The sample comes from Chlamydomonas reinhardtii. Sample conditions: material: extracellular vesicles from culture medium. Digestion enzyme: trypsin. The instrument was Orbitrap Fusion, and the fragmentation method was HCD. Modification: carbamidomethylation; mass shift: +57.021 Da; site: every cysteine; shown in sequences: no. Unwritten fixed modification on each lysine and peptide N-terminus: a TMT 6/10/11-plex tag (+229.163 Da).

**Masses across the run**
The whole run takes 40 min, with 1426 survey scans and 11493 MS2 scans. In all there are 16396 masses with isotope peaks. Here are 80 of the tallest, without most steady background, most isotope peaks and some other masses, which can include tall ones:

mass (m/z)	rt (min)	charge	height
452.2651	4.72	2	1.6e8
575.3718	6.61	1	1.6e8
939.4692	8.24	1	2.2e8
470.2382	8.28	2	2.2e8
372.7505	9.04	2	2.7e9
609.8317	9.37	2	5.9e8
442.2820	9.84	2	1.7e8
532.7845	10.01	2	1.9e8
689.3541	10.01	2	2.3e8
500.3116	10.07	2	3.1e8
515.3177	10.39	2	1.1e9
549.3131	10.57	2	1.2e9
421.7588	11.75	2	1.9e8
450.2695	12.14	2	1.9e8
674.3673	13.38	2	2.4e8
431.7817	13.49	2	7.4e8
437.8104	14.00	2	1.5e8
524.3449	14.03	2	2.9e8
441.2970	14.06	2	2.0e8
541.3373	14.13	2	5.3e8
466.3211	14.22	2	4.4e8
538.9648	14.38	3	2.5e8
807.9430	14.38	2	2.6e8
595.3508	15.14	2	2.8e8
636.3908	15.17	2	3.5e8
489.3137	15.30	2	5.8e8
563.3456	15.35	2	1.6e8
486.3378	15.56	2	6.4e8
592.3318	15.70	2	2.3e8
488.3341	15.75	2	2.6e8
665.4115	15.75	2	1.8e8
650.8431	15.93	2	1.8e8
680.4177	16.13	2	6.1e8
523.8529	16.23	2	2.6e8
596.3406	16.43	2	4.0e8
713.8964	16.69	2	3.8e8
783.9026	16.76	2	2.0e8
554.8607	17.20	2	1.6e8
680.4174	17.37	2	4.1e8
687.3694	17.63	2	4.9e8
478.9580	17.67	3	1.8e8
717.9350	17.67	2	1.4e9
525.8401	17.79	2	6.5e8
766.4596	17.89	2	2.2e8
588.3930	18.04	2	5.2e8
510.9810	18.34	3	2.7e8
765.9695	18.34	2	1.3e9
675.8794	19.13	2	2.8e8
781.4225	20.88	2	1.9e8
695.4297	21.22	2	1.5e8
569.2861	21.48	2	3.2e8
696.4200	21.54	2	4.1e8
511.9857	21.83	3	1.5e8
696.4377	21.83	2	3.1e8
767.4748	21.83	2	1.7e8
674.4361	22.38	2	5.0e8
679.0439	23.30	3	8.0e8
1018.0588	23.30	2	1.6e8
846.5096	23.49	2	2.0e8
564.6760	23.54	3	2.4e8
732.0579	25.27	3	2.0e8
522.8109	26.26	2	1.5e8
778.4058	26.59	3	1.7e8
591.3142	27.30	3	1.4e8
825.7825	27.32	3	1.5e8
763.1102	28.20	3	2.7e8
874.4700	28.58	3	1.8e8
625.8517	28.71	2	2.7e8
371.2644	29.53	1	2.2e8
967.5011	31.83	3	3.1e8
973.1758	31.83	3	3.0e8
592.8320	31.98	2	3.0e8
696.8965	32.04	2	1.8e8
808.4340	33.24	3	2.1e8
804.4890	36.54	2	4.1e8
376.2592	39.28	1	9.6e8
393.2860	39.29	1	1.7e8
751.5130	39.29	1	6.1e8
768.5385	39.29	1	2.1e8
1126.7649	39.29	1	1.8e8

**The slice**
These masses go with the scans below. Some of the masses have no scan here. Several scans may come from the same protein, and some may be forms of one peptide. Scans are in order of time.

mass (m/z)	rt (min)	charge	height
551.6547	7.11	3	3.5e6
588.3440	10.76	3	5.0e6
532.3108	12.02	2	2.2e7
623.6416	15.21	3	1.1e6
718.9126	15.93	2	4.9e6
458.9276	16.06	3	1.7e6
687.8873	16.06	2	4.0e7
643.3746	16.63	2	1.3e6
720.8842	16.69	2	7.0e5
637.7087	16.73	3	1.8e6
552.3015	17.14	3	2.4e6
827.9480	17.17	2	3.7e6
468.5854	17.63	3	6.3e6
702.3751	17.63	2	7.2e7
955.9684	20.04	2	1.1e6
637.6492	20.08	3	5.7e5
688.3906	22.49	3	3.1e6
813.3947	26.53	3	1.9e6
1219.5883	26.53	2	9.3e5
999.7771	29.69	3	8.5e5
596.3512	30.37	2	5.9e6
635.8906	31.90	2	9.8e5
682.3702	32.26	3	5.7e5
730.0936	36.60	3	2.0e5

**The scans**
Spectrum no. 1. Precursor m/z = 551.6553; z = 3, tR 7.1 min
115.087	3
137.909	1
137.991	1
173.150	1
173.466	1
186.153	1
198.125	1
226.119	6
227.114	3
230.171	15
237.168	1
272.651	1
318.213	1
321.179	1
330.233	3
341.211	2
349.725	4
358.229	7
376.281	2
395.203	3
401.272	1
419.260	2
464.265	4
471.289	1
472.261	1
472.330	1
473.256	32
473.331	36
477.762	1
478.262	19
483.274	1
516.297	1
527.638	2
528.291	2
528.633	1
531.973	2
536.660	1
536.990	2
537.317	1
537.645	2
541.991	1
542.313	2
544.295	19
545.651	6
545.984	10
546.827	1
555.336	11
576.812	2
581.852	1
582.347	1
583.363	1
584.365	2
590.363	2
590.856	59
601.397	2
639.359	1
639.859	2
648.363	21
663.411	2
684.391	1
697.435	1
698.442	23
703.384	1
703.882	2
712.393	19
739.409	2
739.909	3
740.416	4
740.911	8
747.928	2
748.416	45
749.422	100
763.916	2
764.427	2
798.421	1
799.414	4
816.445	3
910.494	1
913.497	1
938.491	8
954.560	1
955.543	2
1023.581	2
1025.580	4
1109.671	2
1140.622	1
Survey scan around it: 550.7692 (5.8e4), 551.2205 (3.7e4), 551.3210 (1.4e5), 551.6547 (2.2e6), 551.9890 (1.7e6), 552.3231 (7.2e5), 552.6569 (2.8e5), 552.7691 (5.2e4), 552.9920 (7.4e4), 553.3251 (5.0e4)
Assigned peaks: y1 376.28, y2 473.33, y2^2 237.17, y4 698.44, y4^2 349.73, y6^2 471.29, y8 1109.67, y8^2 555.34, y9^2 590.86, y10^2 648.36, b1 358.23, b2 473.26, b3 544.30, b5 712.39, b6 799.41, b7^2 478.26, y3-NH3 584.37, y4-NH3^2 341.21, y5-NH3^2 419.26, y8-NH3^2 546.83, y9-H2O^2 581.85, y9-NH3^2 582.35, y10-H2O^2 639.36, y10-NH3^2 639.86, b7-NH3 938.49, a1 330.23, a3 516.30, a5 684.39, parent-H2O^3 545.65, parent-NH3^3 545.98, int PQ-CO 198.13, int PQ 226.12, cleaved tag 230.17
Hits:
1. QDAPASRPQPK (very high, 99%)
Protein: Uncharacterized protein (CHLRE_11g482001v5, A0A2K3D8S7)

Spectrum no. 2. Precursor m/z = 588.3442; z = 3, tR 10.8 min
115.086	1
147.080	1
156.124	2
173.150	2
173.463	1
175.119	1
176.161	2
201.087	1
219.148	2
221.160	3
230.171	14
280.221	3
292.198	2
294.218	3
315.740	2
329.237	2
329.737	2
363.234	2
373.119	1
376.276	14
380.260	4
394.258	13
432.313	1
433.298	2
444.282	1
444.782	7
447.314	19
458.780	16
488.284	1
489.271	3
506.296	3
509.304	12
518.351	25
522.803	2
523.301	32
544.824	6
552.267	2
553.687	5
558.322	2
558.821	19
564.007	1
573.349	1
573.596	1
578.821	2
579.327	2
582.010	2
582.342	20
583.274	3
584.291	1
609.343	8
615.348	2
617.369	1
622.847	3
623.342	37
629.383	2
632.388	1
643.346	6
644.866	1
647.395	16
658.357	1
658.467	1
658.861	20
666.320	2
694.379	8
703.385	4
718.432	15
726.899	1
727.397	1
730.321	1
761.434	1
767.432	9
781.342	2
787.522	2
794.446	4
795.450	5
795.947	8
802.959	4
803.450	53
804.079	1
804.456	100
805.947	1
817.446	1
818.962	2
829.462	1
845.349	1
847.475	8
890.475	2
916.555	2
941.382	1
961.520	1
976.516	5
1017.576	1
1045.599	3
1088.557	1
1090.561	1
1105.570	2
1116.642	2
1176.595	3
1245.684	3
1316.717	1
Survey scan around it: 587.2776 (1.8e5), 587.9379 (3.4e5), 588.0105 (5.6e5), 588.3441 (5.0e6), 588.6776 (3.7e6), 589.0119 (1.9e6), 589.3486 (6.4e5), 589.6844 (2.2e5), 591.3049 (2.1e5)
Assigned peaks: y1 376.28, y2 447.31, y3 518.35, y4 647.40, y5 718.43, y6 847.48, y7 976.52, y8 1105.57, y9 1176.60, b1^2 294.22, b2 658.47, b2^2 329.74, b3^2 394.26, b4 916.56, b4^2 458.78, b5 1045.60, b5^2 523.30, b6 1116.64, b6^2 558.82, b7 1245.68, b7^2 623.34, b8 1316.72, b8^2 658.86, b9^2 694.38, y4-H2O 629.38, y6-H2O 829.46, parent-H2O^3 582.34, int AE 201.09, cleaved tag 230.17
Hits:
1. KAEEEAEAAK (very high, 99%)
Protein: Uncharacterized protein (CHLRE_11g482001v5, A0A2K3D8S7)

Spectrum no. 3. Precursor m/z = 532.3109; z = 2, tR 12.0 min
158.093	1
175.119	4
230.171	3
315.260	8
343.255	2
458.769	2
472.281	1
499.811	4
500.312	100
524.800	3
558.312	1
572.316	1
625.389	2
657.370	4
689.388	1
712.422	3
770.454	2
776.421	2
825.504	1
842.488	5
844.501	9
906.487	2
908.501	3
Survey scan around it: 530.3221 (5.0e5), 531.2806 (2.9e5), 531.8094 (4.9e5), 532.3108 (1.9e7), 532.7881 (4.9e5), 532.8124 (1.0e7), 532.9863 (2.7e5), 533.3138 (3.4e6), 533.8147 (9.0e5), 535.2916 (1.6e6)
Assigned peaks: y1 175.12, b1 343.26, b4 689.39, b5 776.42, y1-NH3 158.09, y6-CH4SO 657.37, b2-H2O 472.28, b4-CH4SO 625.39, b5-CH4SO 712.42, b6-CH4SO 825.50, a1 315.26, parent-CH4SO^2 500.31, cleaved tag 230.17
Hits:
1. IM[+15.9949]AQSLR (high, 90%)
Protein: Pherophorin domain-containing protein (CHLRE_24g755997v5, A0A2K3CN56)

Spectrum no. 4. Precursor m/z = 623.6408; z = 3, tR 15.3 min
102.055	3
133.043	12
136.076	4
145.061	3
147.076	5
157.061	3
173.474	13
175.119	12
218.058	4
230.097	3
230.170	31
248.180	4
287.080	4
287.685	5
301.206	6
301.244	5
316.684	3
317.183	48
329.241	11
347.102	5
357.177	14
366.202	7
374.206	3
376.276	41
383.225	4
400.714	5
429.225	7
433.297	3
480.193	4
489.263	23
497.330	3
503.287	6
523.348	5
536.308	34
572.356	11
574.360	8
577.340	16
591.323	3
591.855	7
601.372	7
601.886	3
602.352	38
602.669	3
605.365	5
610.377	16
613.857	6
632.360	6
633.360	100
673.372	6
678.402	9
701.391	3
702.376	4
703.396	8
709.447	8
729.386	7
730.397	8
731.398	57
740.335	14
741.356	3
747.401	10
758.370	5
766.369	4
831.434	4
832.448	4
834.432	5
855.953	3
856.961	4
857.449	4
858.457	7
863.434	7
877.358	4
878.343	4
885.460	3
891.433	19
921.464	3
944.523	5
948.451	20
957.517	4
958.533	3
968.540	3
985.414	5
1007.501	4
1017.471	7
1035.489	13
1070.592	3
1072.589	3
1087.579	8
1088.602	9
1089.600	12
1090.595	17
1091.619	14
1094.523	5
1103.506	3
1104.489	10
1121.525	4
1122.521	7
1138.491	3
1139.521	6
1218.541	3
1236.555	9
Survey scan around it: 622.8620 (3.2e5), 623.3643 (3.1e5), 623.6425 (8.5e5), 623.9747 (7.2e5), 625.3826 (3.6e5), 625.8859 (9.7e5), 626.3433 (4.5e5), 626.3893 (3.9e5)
Assigned peaks: y1 376.28, y2 536.31, y3 633.36, y3^2 317.18, y4 747.40, y4^2 374.21, y5 834.43, y6 921.46, b1 329.24, b2 489.26, b3 602.35, b4 731.40, b5 891.43, b6 948.45, b7 1035.49, b8 1122.52, b9 1236.56, b7-H2O 1017.47, b8-H2O 1104.49, b9-H2O 1218.54, a1 301.24, a3 574.36, a5 863.43, a8 1094.52, int GS 145.06, int CG 218.06, int ECG 347.10, imm(E) 102.06, imm(C(cam)) 133.04, cleaved tag 230.17
Hits:
1. VCIECGSSNPCK (very high, 99%)
Protein: Uncharacterized protein (CHLRE_13g575701v5, A8HT55)

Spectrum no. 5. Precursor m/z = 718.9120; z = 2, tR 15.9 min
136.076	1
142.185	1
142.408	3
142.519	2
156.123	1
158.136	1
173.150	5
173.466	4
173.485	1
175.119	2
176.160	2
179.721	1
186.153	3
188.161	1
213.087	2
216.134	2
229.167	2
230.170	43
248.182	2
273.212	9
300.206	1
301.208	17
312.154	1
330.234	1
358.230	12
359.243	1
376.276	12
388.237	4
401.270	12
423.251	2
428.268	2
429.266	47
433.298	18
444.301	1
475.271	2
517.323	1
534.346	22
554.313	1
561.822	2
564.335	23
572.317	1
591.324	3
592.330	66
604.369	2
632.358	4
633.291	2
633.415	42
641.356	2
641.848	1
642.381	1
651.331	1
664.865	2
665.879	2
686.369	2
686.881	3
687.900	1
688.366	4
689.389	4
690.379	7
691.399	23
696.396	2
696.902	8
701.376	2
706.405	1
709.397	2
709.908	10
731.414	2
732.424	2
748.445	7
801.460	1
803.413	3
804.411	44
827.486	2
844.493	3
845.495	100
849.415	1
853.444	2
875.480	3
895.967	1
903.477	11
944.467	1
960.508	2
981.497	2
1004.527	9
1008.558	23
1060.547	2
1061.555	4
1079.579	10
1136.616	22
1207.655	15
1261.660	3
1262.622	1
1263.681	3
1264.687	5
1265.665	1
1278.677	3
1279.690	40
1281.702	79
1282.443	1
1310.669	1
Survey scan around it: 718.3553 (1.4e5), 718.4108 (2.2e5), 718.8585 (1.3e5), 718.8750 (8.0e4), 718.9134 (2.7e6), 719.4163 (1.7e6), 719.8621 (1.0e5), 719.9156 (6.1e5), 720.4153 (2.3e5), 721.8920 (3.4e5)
Assigned peaks: y1 376.28, y2 433.30, y3 534.35, y4 633.42, y5 748.45, y6 845.50, y6^2 423.25, y7 1008.56, y9 1136.62, b1 301.21, b2 358.23, b3 429.27, b4 592.33, b5 689.39, b6 804.41, b7 903.48, b8 1004.53, b9 1061.56, y3-NH3 517.32, y5-NH3 731.41, y6-H2O 827.49, a1 273.21, a2 330.23, a3 401.27, a4 564.34, a7 875.48, parent-H2O^2 709.91, int PD 213.09, int PDV 312.15, imm(Y) 136.08, cleaved tag 230.17
Hits:
1. AGAYPDVTGK (very high, 99%)
Protein: Uncharacterized protein (CHLRE_11g482001v5, A0A2K3D8S7)

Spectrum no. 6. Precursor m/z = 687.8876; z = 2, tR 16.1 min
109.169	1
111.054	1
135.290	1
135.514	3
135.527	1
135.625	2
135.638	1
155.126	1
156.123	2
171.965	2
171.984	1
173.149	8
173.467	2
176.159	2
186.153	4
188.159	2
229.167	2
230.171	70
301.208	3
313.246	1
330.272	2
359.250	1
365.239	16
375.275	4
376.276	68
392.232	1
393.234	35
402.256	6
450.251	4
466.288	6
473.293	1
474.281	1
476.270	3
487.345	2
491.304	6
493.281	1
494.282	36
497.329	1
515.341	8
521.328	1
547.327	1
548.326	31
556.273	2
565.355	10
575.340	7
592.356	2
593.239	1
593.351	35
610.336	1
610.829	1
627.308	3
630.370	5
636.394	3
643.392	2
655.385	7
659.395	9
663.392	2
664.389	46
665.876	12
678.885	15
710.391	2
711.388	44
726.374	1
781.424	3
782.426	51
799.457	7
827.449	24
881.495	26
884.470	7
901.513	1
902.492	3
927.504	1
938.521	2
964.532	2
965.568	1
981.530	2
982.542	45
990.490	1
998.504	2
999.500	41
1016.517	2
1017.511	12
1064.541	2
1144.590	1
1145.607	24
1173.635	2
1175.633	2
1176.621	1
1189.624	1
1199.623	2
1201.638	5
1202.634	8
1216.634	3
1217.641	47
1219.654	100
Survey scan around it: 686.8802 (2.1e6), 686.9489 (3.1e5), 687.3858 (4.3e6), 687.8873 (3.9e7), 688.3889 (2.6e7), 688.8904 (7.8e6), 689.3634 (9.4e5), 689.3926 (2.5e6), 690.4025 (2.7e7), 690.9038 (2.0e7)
Assigned peaks: y1 376.28, y2 491.30, y3 548.33, y4 711.39, y5 782.43, y6 881.50, y7 982.54, b1 393.23, b2 494.28, b3 593.35, b4 664.39, b5 827.45, b6 884.47, b7 999.50, y1-NH3 359.25, y2-H2O 473.29, y2-NH3 474.28, y7-H2O 964.53, b2-H2O 476.27, b3-H2O 575.34, a1 365.24, a2 466.29, a3 565.36, a4 636.39, a5 799.46, parent-H2O^2 678.89, cleaved tag 230.17
Hits:
1. YTVAYGDK (very high, 98%)
Protein: Pherophorin domain-containing protein (CHLRE_24g755997v5, A0A2K3CN56)

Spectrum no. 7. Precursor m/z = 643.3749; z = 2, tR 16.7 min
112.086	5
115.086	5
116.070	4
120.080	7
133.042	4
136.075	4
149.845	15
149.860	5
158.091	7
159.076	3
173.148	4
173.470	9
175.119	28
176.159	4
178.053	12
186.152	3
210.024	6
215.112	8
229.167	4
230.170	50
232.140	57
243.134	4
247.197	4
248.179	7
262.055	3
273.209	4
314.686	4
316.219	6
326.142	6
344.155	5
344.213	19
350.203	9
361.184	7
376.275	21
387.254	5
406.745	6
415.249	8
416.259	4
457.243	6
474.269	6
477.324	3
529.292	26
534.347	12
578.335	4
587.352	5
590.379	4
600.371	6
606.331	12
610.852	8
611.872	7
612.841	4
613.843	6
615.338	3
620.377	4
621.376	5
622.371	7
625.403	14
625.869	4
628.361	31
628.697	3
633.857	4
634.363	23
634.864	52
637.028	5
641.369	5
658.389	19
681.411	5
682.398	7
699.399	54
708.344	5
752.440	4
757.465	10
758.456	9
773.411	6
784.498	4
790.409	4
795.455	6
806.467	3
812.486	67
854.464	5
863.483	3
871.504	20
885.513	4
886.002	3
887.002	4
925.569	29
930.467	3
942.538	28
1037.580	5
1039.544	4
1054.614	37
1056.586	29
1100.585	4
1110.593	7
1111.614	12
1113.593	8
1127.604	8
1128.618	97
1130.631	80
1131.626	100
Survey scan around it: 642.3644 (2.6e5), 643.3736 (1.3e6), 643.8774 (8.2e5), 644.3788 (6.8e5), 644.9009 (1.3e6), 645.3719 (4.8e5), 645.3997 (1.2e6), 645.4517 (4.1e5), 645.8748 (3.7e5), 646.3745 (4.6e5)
Assigned peaks: y1 175.12, y2 232.14, y3 361.18, y4 474.27, y5 587.35, y6 658.39, y7 757.47, y8 871.50, y9 942.54, b1 344.21, b2 415.25, b3 529.29, b4 628.36, b5 699.40, b6 812.49, b7 925.57, b8 1054.61, y1-NH3 158.09, y2-NH3 215.11, y3-NH3 344.16, y4-NH3 457.24, y6-NH3 641.37, y8-NH3 854.46, b6-NH3 795.46, b8-NH3 1037.58, a1 316.22, a2 387.25, a4 600.37, parent-H2O^2 634.36, parent-NH3^2 634.86, int IE 243.13, imm(R-NH3) 112.09, cleaved tag 230.17
Hits:
1. NANVALIEGR (very high, 99%)
Protein: glutathione-disulfide reductase (CHLRE_06g262100v5, A0A2K3DMT3)

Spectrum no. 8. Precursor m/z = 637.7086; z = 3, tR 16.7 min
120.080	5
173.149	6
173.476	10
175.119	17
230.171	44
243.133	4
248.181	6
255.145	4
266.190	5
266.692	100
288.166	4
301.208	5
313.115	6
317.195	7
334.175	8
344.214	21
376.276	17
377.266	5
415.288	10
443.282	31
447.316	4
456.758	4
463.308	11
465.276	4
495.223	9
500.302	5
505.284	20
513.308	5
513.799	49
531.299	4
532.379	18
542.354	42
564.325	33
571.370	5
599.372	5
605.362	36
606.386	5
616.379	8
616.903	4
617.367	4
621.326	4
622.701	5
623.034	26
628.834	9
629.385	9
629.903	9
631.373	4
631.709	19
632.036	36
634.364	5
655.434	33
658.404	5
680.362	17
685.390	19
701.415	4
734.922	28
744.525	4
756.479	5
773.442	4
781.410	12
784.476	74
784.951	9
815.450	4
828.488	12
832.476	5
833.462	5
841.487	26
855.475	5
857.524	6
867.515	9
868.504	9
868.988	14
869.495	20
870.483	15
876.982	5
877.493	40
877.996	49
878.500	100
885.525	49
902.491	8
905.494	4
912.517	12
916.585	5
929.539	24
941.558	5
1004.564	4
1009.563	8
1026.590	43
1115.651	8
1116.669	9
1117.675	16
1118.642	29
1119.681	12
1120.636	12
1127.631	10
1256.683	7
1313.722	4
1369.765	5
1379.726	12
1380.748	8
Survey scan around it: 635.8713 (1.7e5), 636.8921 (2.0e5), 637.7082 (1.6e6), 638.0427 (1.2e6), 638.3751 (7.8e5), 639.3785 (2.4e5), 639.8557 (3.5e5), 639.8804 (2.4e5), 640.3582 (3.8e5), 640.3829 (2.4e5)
Assigned peaks: y1 175.12, y2 532.38, y2^2 266.69, y5 832.48, y6 929.54, y6^2 465.28, y7 1026.59, y7^2 513.80, y8 1127.63, y8^2 564.33, y9 1256.68, y10 1369.77, y10^2 685.39, y11^2 734.92, b1 344.21, b2 443.28, b3 542.35, b4 655.43, b5 784.48, b6 885.53, b11 1379.73, y3-H2O 629.39, y4-NH3 701.42, y5-NH3 815.45, y6-NH3 912.52, y6-NH3^2 456.76, y7-NH3 1009.56, y7-NH3^2 505.28, b6-H2O 867.52, b6-NH3 868.50, a2 415.29, a5 756.48, a6 857.52, parent-H2O^3 631.71, parent-NH3^3 632.04, int LE 243.13, int PPNAD 495.22, cleaved tag 230.17
Hits:
1. NVVLETPPNADKR (very high, 99%)
Protein: Pherophorin domain-containing protein (CHLRE_24g755997v5, A0A2K3CN56)

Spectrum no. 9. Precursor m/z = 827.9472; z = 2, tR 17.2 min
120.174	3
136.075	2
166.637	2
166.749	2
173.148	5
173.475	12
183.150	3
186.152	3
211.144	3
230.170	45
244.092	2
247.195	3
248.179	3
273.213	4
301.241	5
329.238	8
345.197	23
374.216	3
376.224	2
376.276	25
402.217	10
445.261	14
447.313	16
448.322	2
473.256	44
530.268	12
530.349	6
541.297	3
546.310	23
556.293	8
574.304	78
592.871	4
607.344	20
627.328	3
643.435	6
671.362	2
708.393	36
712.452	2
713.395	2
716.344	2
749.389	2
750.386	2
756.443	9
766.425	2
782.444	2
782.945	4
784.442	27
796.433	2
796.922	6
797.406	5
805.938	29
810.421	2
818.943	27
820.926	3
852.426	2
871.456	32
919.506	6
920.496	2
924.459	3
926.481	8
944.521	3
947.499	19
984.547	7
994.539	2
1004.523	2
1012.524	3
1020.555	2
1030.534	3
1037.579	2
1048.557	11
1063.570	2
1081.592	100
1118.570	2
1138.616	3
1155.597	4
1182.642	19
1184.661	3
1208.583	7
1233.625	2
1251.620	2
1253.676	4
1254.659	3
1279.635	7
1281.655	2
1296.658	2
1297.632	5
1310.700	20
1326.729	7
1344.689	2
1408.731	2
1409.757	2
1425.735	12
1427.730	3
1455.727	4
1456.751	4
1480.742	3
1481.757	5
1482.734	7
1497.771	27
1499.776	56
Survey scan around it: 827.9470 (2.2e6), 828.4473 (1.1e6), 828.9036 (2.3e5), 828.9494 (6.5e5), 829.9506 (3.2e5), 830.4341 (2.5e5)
Assigned peaks: y1 376.28, y2 447.31, y3 607.34, y4 708.39, y5 871.46, y6 984.55, y7 1081.59, y7^2 541.30, y8 1182.64, y9 1253.68, y10 1310.70, b1 345.20, b2 402.22, b3 473.26, b4 574.30, b5 671.36, b6 784.44, b7 947.50, b8 1048.56, b9 1208.58, b4-H2O 556.29, b6-H2O 766.43, b8-H2O 1030.53, a3 445.26, a4 546.31, a6 756.44, a7 919.51, a8 1020.56, parent-H2O^2 818.94, int PL-CO 183.15, int PL 211.14, imm(Y) 136.08, cleaved tag 230.17
Hits:
1. DGATPLYTCAK (very high, 99%)
Protein: Uncharacterized protein (CHLRE_11g482001v5, A0A2K3D8S7)

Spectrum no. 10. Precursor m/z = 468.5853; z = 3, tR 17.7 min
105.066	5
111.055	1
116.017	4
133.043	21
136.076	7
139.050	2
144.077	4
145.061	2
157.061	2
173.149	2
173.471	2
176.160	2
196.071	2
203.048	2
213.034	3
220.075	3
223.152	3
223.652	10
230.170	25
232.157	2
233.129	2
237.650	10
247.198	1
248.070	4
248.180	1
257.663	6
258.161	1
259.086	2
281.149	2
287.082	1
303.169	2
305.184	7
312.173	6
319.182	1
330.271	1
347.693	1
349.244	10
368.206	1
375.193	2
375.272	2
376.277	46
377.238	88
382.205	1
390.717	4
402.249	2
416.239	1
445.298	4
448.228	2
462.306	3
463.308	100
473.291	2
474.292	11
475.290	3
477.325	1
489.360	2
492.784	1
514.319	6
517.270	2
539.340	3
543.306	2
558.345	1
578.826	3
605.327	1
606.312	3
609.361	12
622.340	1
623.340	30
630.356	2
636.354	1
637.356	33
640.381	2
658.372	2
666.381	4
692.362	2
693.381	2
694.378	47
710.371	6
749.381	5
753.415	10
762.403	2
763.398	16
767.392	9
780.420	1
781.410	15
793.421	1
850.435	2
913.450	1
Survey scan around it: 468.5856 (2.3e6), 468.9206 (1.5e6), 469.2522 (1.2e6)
Assigned peaks: y1 376.28, y2 463.31, y2^2 232.16, y3 623.34, y3^2 312.17, y4 710.37, y5 767.39, b1 377.24, b2 474.29, b3 637.36, b4 694.38, b5 781.41, y2-H2O 445.30, y2-H2O^2 223.15, y3-H2O 605.33, y3-NH3 606.31, y3-H2O^2 303.17, y4-H2O 692.36, y5-H2O 749.38, y5-H2O^2 375.19, b5-H2O 763.40, a1 349.24, a3 609.36, a4 666.38, a5 753.42, int GS 145.06, int SC-CO 220.08, int SC 248.07, imm(C(cam)) 133.04, imm(Y) 136.08, cleaved tag 230.17
Hits:
1. FPYGSCSK (very high, 99%)
Protein: Pherophorin domain-containing protein (CHLRE_24g755997v5, A0A2K3CN56)

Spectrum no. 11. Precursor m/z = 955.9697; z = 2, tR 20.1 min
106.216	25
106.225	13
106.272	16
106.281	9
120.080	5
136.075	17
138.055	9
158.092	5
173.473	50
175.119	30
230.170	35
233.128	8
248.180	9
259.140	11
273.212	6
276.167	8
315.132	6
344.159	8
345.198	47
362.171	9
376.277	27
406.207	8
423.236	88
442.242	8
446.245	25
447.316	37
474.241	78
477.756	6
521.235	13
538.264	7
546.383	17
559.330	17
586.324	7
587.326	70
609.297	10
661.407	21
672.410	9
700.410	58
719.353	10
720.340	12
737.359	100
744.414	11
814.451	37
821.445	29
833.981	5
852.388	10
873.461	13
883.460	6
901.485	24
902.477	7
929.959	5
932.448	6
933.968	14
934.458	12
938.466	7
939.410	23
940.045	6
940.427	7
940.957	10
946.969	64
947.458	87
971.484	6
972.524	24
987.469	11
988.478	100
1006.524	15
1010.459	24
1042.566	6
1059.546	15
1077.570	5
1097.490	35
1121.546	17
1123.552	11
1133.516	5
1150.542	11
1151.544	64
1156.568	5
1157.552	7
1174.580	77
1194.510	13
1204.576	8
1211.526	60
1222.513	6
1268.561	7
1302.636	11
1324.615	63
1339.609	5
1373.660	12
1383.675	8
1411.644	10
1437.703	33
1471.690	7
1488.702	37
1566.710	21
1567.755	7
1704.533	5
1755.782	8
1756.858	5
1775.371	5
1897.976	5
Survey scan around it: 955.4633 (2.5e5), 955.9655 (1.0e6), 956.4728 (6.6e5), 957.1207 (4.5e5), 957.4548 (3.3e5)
Assigned peaks: y1 175.12, y2 276.17, y3 423.24, y4 538.26, y5 609.30, y6 737.36, y7 852.39, y8 939.41, y9 1010.46, y10 1097.49, y11 1211.53, y12 1324.62, y13 1437.70, y13^2 719.35, b1 345.20, b2 474.24, b3 587.33, b4 700.41, b5 814.45, b6 901.49, b7 972.52, b8 1059.55, b9 1174.58, b10 1302.64, b12 1488.70, y1-NH3 158.09, y2-NH3 259.14, y3-NH3 406.21, y4-NH3 521.24, y6-NH3 720.34, y11-NH3 1194.51, b9-H2O 1156.57, b9-NH3 1157.55, b12-NH3 1471.69, a2 446.25, a3 559.33, a4 672.41, parent-H2O^2 946.97, parent-NH3^2 947.46, int DQA 315.13, imm(F) 120.08, cleaved tag 230.17
Hits:
1. DEILNSASDQADFTR (very high, 99%)
Protein: Peptidase S9 prolyl oligopeptidase catalytic domain-containing protein (CHLRE_16g692650v5, A0A2K3CSJ3)

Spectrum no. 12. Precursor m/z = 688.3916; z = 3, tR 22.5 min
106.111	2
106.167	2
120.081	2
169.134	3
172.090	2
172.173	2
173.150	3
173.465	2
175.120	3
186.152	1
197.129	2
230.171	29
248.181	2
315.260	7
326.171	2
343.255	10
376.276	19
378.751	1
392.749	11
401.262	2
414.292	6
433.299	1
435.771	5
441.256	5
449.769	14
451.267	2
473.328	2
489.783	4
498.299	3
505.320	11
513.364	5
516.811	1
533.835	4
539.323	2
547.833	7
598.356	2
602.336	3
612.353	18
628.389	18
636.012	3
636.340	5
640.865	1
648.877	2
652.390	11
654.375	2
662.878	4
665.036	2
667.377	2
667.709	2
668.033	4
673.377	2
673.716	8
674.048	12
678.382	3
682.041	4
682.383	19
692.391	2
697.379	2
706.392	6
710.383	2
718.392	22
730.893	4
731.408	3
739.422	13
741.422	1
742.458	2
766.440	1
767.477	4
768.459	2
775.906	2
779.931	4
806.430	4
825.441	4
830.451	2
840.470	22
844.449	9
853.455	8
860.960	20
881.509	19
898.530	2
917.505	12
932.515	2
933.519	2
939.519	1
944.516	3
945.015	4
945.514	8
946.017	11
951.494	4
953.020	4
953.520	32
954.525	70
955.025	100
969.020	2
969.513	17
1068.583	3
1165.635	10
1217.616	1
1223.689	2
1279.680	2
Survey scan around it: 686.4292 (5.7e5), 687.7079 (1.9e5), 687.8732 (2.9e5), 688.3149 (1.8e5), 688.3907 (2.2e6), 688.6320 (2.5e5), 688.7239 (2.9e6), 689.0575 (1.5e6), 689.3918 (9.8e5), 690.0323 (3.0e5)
Assigned peaks: y1 376.28, y2 505.32, y3 652.39, y4 739.42, y5 840.47, y6 969.51, y7 1068.58, y8 1165.64, y9 1279.68, y10^2 718.39, y11^2 775.91, y12^2 825.44, y13^2 860.96, b1 343.26, b2 414.29, b3 513.36, b4 628.39, b5^2 392.75, b6 898.53, b6^2 449.77, b7^2 498.30, b8^2 547.83, b9 1223.69, b9^2 612.35, b10^2 662.88, b11^2 706.39, b12^2 779.93, b13^2 844.45, y6-H2O 951.49, b6-NH3 881.51, b6-NH3^2 441.26, b7-NH3^2 489.78, b8-NH3^2 539.32, a1 315.26, parent-H2O^3 682.38, int PV-CO 169.13, int PV 197.13, int PVE 326.17, imm(F) 120.08, cleaved tag 230.17
Hits:
1. IAVDRNPVETSFEK (very high, 99%)
Protein: Photosystem I P700 chlorophyll a apoprotein A1 (psaA, P12154)

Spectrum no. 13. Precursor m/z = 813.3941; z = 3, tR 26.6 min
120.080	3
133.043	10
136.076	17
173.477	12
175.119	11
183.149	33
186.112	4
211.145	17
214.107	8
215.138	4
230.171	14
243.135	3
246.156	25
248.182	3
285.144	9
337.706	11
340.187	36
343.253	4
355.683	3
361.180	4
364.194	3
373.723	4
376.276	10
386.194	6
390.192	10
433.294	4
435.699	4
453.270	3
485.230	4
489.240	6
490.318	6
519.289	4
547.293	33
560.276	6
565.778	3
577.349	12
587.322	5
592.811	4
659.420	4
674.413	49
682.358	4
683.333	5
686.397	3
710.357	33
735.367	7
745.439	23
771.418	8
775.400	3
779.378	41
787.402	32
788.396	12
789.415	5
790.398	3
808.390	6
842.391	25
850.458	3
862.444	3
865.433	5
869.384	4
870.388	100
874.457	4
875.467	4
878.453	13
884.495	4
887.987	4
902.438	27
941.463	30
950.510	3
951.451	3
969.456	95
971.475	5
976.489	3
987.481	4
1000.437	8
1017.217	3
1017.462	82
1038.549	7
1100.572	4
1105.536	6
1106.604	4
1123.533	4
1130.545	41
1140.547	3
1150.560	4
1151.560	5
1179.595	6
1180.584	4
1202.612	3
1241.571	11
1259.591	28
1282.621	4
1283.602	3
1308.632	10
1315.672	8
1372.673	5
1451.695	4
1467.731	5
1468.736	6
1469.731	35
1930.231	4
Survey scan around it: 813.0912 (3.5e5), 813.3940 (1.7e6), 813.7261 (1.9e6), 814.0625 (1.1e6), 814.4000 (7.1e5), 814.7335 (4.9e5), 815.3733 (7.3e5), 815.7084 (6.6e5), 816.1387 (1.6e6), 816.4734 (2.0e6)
Assigned peaks: y1 175.12, y2 246.16, y3 361.18, y4 489.24, y5 560.28, y7 787.40, y8 902.44, y9 1017.46, y10 1130.55, y10^2 565.78, y11 1259.59, y12 1372.67, y13 1469.73, y13^2 735.37, b3 547.29, b4 710.36, b5 870.39, b6 969.46, b8 1179.60, b9 1308.63, y9-NH3 1000.44, y11-H2O 1241.57, b6-H2O 951.45, a4 682.36, a5 842.39, a6 941.46, int PI-CO 183.15, int PI 211.15, int IE-CO 215.14, int IE 243.14, int PIE 340.19, int PIEI 453.27, imm(C(cam)) 133.04, imm(Y) 136.08, cleaved tag 230.17
Hits:
1. TSEYCVPIEIN[+0.9840]DINAQDAR (very high, 98%)
Protein: Pherophorin domain-containing protein (CHLRE_24g755997v5, A0A2K3CN56)

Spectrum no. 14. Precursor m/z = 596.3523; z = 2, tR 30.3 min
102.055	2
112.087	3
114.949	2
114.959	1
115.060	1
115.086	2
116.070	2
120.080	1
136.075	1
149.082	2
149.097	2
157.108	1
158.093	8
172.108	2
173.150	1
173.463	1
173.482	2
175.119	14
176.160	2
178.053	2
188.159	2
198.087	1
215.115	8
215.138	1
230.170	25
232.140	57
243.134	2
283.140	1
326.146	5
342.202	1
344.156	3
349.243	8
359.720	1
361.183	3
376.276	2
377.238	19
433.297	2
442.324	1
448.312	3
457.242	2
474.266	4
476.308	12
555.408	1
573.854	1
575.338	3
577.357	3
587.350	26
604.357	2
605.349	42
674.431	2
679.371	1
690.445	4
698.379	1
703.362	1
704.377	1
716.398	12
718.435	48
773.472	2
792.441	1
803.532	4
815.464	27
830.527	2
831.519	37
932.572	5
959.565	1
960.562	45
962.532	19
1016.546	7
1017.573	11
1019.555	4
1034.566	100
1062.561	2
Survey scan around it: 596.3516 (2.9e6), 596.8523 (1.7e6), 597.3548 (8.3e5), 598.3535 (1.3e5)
Assigned peaks: y1 175.12, y2 232.14, y3 361.18, y4 474.27, y5 587.35, y6 716.40, y7 815.46, b1 377.24, b2 476.31, b3 605.35, b4 718.44, b5 831.52, b6 960.56, b7 1017.57, y1-H2O 157.11, y1-NH3 158.09, y2-NH3 215.12, y3-NH3 344.16, y4-NH3 457.24, y6-H2O 698.38, a1 349.24, a2 448.31, a3 577.36, a6 932.57, int EL-CO 215.14, int EL 243.13, int VEL 342.20, imm(E) 102.06, imm(R-NH3) 112.09, imm(F) 120.08, cleaved tag 230.17
Hits:
1. FVELLEGR (very high, 99%)
Protein: Lupus La protein (CHLRE_17g724200v5, A0A2K3CQH8)

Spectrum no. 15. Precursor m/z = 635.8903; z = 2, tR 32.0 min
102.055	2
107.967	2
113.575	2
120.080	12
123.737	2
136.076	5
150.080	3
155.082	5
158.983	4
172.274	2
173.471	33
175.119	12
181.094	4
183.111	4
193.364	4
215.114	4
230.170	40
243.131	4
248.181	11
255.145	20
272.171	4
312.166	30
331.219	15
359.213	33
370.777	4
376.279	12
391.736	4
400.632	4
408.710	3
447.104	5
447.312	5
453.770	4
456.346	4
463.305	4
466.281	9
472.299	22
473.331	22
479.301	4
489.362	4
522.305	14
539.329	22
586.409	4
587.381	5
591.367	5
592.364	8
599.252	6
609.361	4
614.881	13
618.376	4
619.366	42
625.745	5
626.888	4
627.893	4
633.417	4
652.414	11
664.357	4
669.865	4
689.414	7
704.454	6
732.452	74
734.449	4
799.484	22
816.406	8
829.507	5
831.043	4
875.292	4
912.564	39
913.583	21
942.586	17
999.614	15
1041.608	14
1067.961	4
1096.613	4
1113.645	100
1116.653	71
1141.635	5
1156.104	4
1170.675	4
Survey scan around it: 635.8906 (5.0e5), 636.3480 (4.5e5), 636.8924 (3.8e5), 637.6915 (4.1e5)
Assigned peaks: y1 175.12, y2 272.17, y5 539.33, y6 652.41, y7 799.48, y8 912.56, b1 359.21, b2 472.30, b3 619.37, b4 732.45, b5 829.51, b6 942.59, b7 999.61, y2-NH3 255.15, y3-NH3 312.17, y5-NH3 522.31, y7-NH3^2 391.74, a1 331.22, a3 591.37, a4 704.45, parent-H2O^2 626.89, int GP 155.08, imm(E) 102.06, imm(F) 120.08, cleaved tag 230.17
Hits:
1. ELFLPLGPR (very high, 98%)
Protein: SH3 domain-containing protein (CHLRE_08g384864v5, A0A2K3DIC3)

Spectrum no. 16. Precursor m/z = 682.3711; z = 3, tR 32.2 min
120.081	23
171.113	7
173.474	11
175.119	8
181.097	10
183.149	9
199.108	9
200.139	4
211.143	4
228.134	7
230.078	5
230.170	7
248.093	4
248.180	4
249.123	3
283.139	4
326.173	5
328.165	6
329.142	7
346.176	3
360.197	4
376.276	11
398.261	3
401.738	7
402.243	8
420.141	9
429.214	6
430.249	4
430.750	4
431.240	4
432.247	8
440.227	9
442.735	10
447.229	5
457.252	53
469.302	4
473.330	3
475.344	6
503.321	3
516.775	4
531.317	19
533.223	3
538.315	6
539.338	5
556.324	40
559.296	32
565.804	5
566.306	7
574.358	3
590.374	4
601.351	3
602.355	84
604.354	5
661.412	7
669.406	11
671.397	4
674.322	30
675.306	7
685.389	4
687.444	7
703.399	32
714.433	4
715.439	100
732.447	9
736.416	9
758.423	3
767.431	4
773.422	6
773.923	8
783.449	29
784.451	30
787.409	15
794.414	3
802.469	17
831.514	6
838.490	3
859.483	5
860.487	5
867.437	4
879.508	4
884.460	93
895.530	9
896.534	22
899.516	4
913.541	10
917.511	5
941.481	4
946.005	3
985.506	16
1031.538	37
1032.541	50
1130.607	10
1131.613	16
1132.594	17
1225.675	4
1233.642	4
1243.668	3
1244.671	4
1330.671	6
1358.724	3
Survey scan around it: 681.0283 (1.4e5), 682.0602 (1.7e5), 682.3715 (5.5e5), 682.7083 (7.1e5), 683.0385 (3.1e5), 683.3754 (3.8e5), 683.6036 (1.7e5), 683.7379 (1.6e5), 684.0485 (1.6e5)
Assigned peaks: y1 175.12, y4 360.20, y5 431.24, y7 559.30, y8 674.32, y9 787.41, y10 884.46, y10^2 442.74, y11 985.51, y14 1330.67, b2 432.25, b3 531.32, b4 602.36, b5 715.44, b7 913.54, y10-NH3 867.44, b7-H2O 895.53, a3 503.32, a4 574.36, a5 687.44, int VA 171.11, int PT-H2O 181.10, int IP-CO 183.15, int PT 199.11, int IP 211.14, int TF 249.12, int PID 326.17, int PTF-H2O 328.17, int PTF 346.18, imm(F) 120.08, cleaved tag 230.17
Hits:
1. AMVAIPTFTPIDGAAGGAR (very high, 99%)
Protein: Uncharacterized protein (CHLRE_11g482001v5, A0A2K3D8S7)

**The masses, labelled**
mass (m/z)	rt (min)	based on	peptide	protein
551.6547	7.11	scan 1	QDAPASRPQPK	Uncharacterized protein (A0A2K3D8S7)
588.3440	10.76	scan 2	KAEEEAEAAK	Uncharacterized protein (A0A2K3D8S7)
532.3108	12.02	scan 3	IM[+15.9949]AQSLR	Pherophorin domain-containing protein (A0A2K3CN56)
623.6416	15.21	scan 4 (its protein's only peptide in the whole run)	VCIECGSSNPCK	Uncharacterized protein (A8HT55) (rests on one peptide)
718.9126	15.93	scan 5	AGAYPDVTGK	Uncharacterized protein (A0A2K3D8S7)
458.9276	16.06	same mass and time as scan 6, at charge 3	YTVAYGDK	Pherophorin domain-containing protein (A0A2K3CN56)
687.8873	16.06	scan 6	YTVAYGDK	Pherophorin domain-containing protein (A0A2K3CN56)
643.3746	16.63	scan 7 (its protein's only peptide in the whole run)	NANVALIEGR	glutathione-disulfide reductase (A0A2K3DMT3) (rests on one peptide)
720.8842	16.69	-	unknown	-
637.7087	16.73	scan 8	NVVLETPPNADKR	Pherophorin domain-containing protein (A0A2K3CN56)
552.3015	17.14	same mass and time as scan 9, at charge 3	DGATPLYTCAK	Uncharacterized protein (A0A2K3D8S7)
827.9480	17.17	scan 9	DGATPLYTCAK	Uncharacterized protein (A0A2K3D8S7)
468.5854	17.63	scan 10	FPYGSCSK	Pherophorin domain-containing protein (A0A2K3CN56)
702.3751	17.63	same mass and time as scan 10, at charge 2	FPYGSCSK	Pherophorin domain-containing protein (A0A2K3CN56)
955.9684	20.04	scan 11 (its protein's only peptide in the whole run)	DEILNSASDQADFTR	Peptidase S9 prolyl oligopeptidase catalytic domain-containing protein (A0A2K3CSJ3) (rests on one peptide)
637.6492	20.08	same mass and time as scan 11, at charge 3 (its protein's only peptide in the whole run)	DEILNSASDQADFTR	Peptidase S9 prolyl oligopeptidase catalytic domain-containing protein (A0A2K3CSJ3) (rests on one peptide)
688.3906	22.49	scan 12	IAVDRNPVETSFEK	psaA
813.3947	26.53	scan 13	TSEYCVPIEIN[+0.9840]DINAQDAR	Pherophorin domain-containing protein (A0A2K3CN56)
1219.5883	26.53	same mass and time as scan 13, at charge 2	TSEYCVPIEIN[+0.9840]DINAQDAR	Pherophorin domain-containing protein (A0A2K3CN56)
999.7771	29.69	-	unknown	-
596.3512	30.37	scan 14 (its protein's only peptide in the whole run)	FVELLEGR	Lupus La protein (A0A2K3CQH8) (rests on one peptide)
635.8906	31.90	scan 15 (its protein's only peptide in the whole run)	ELFLPLGPR	SH3 domain-containing protein (A0A2K3DIC3) (rests on one peptide)
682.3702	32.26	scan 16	AMVAIPTFTPIDGAAGGAR	Uncharacterized protein (A0A2K3D8S7)
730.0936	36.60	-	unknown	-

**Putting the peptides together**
- Scans 1, 2, 5, 9 and 16: 5 peptides of Uncharacterized protein (CHLRE_11g482001v5, A0A2K3D8S7). These scans cover residues 33-43, 98-107, 433-451 and 735-755 of its 1101 residues.
- Scans 3, 6, 8, 10 and 13: 5 peptides of Pherophorin domain-containing protein (CHLRE_24g755997v5, A0A2K3CN56). These scans cover residues 85-92, 166-178, 416-422 and 502-528 of its 648 residues.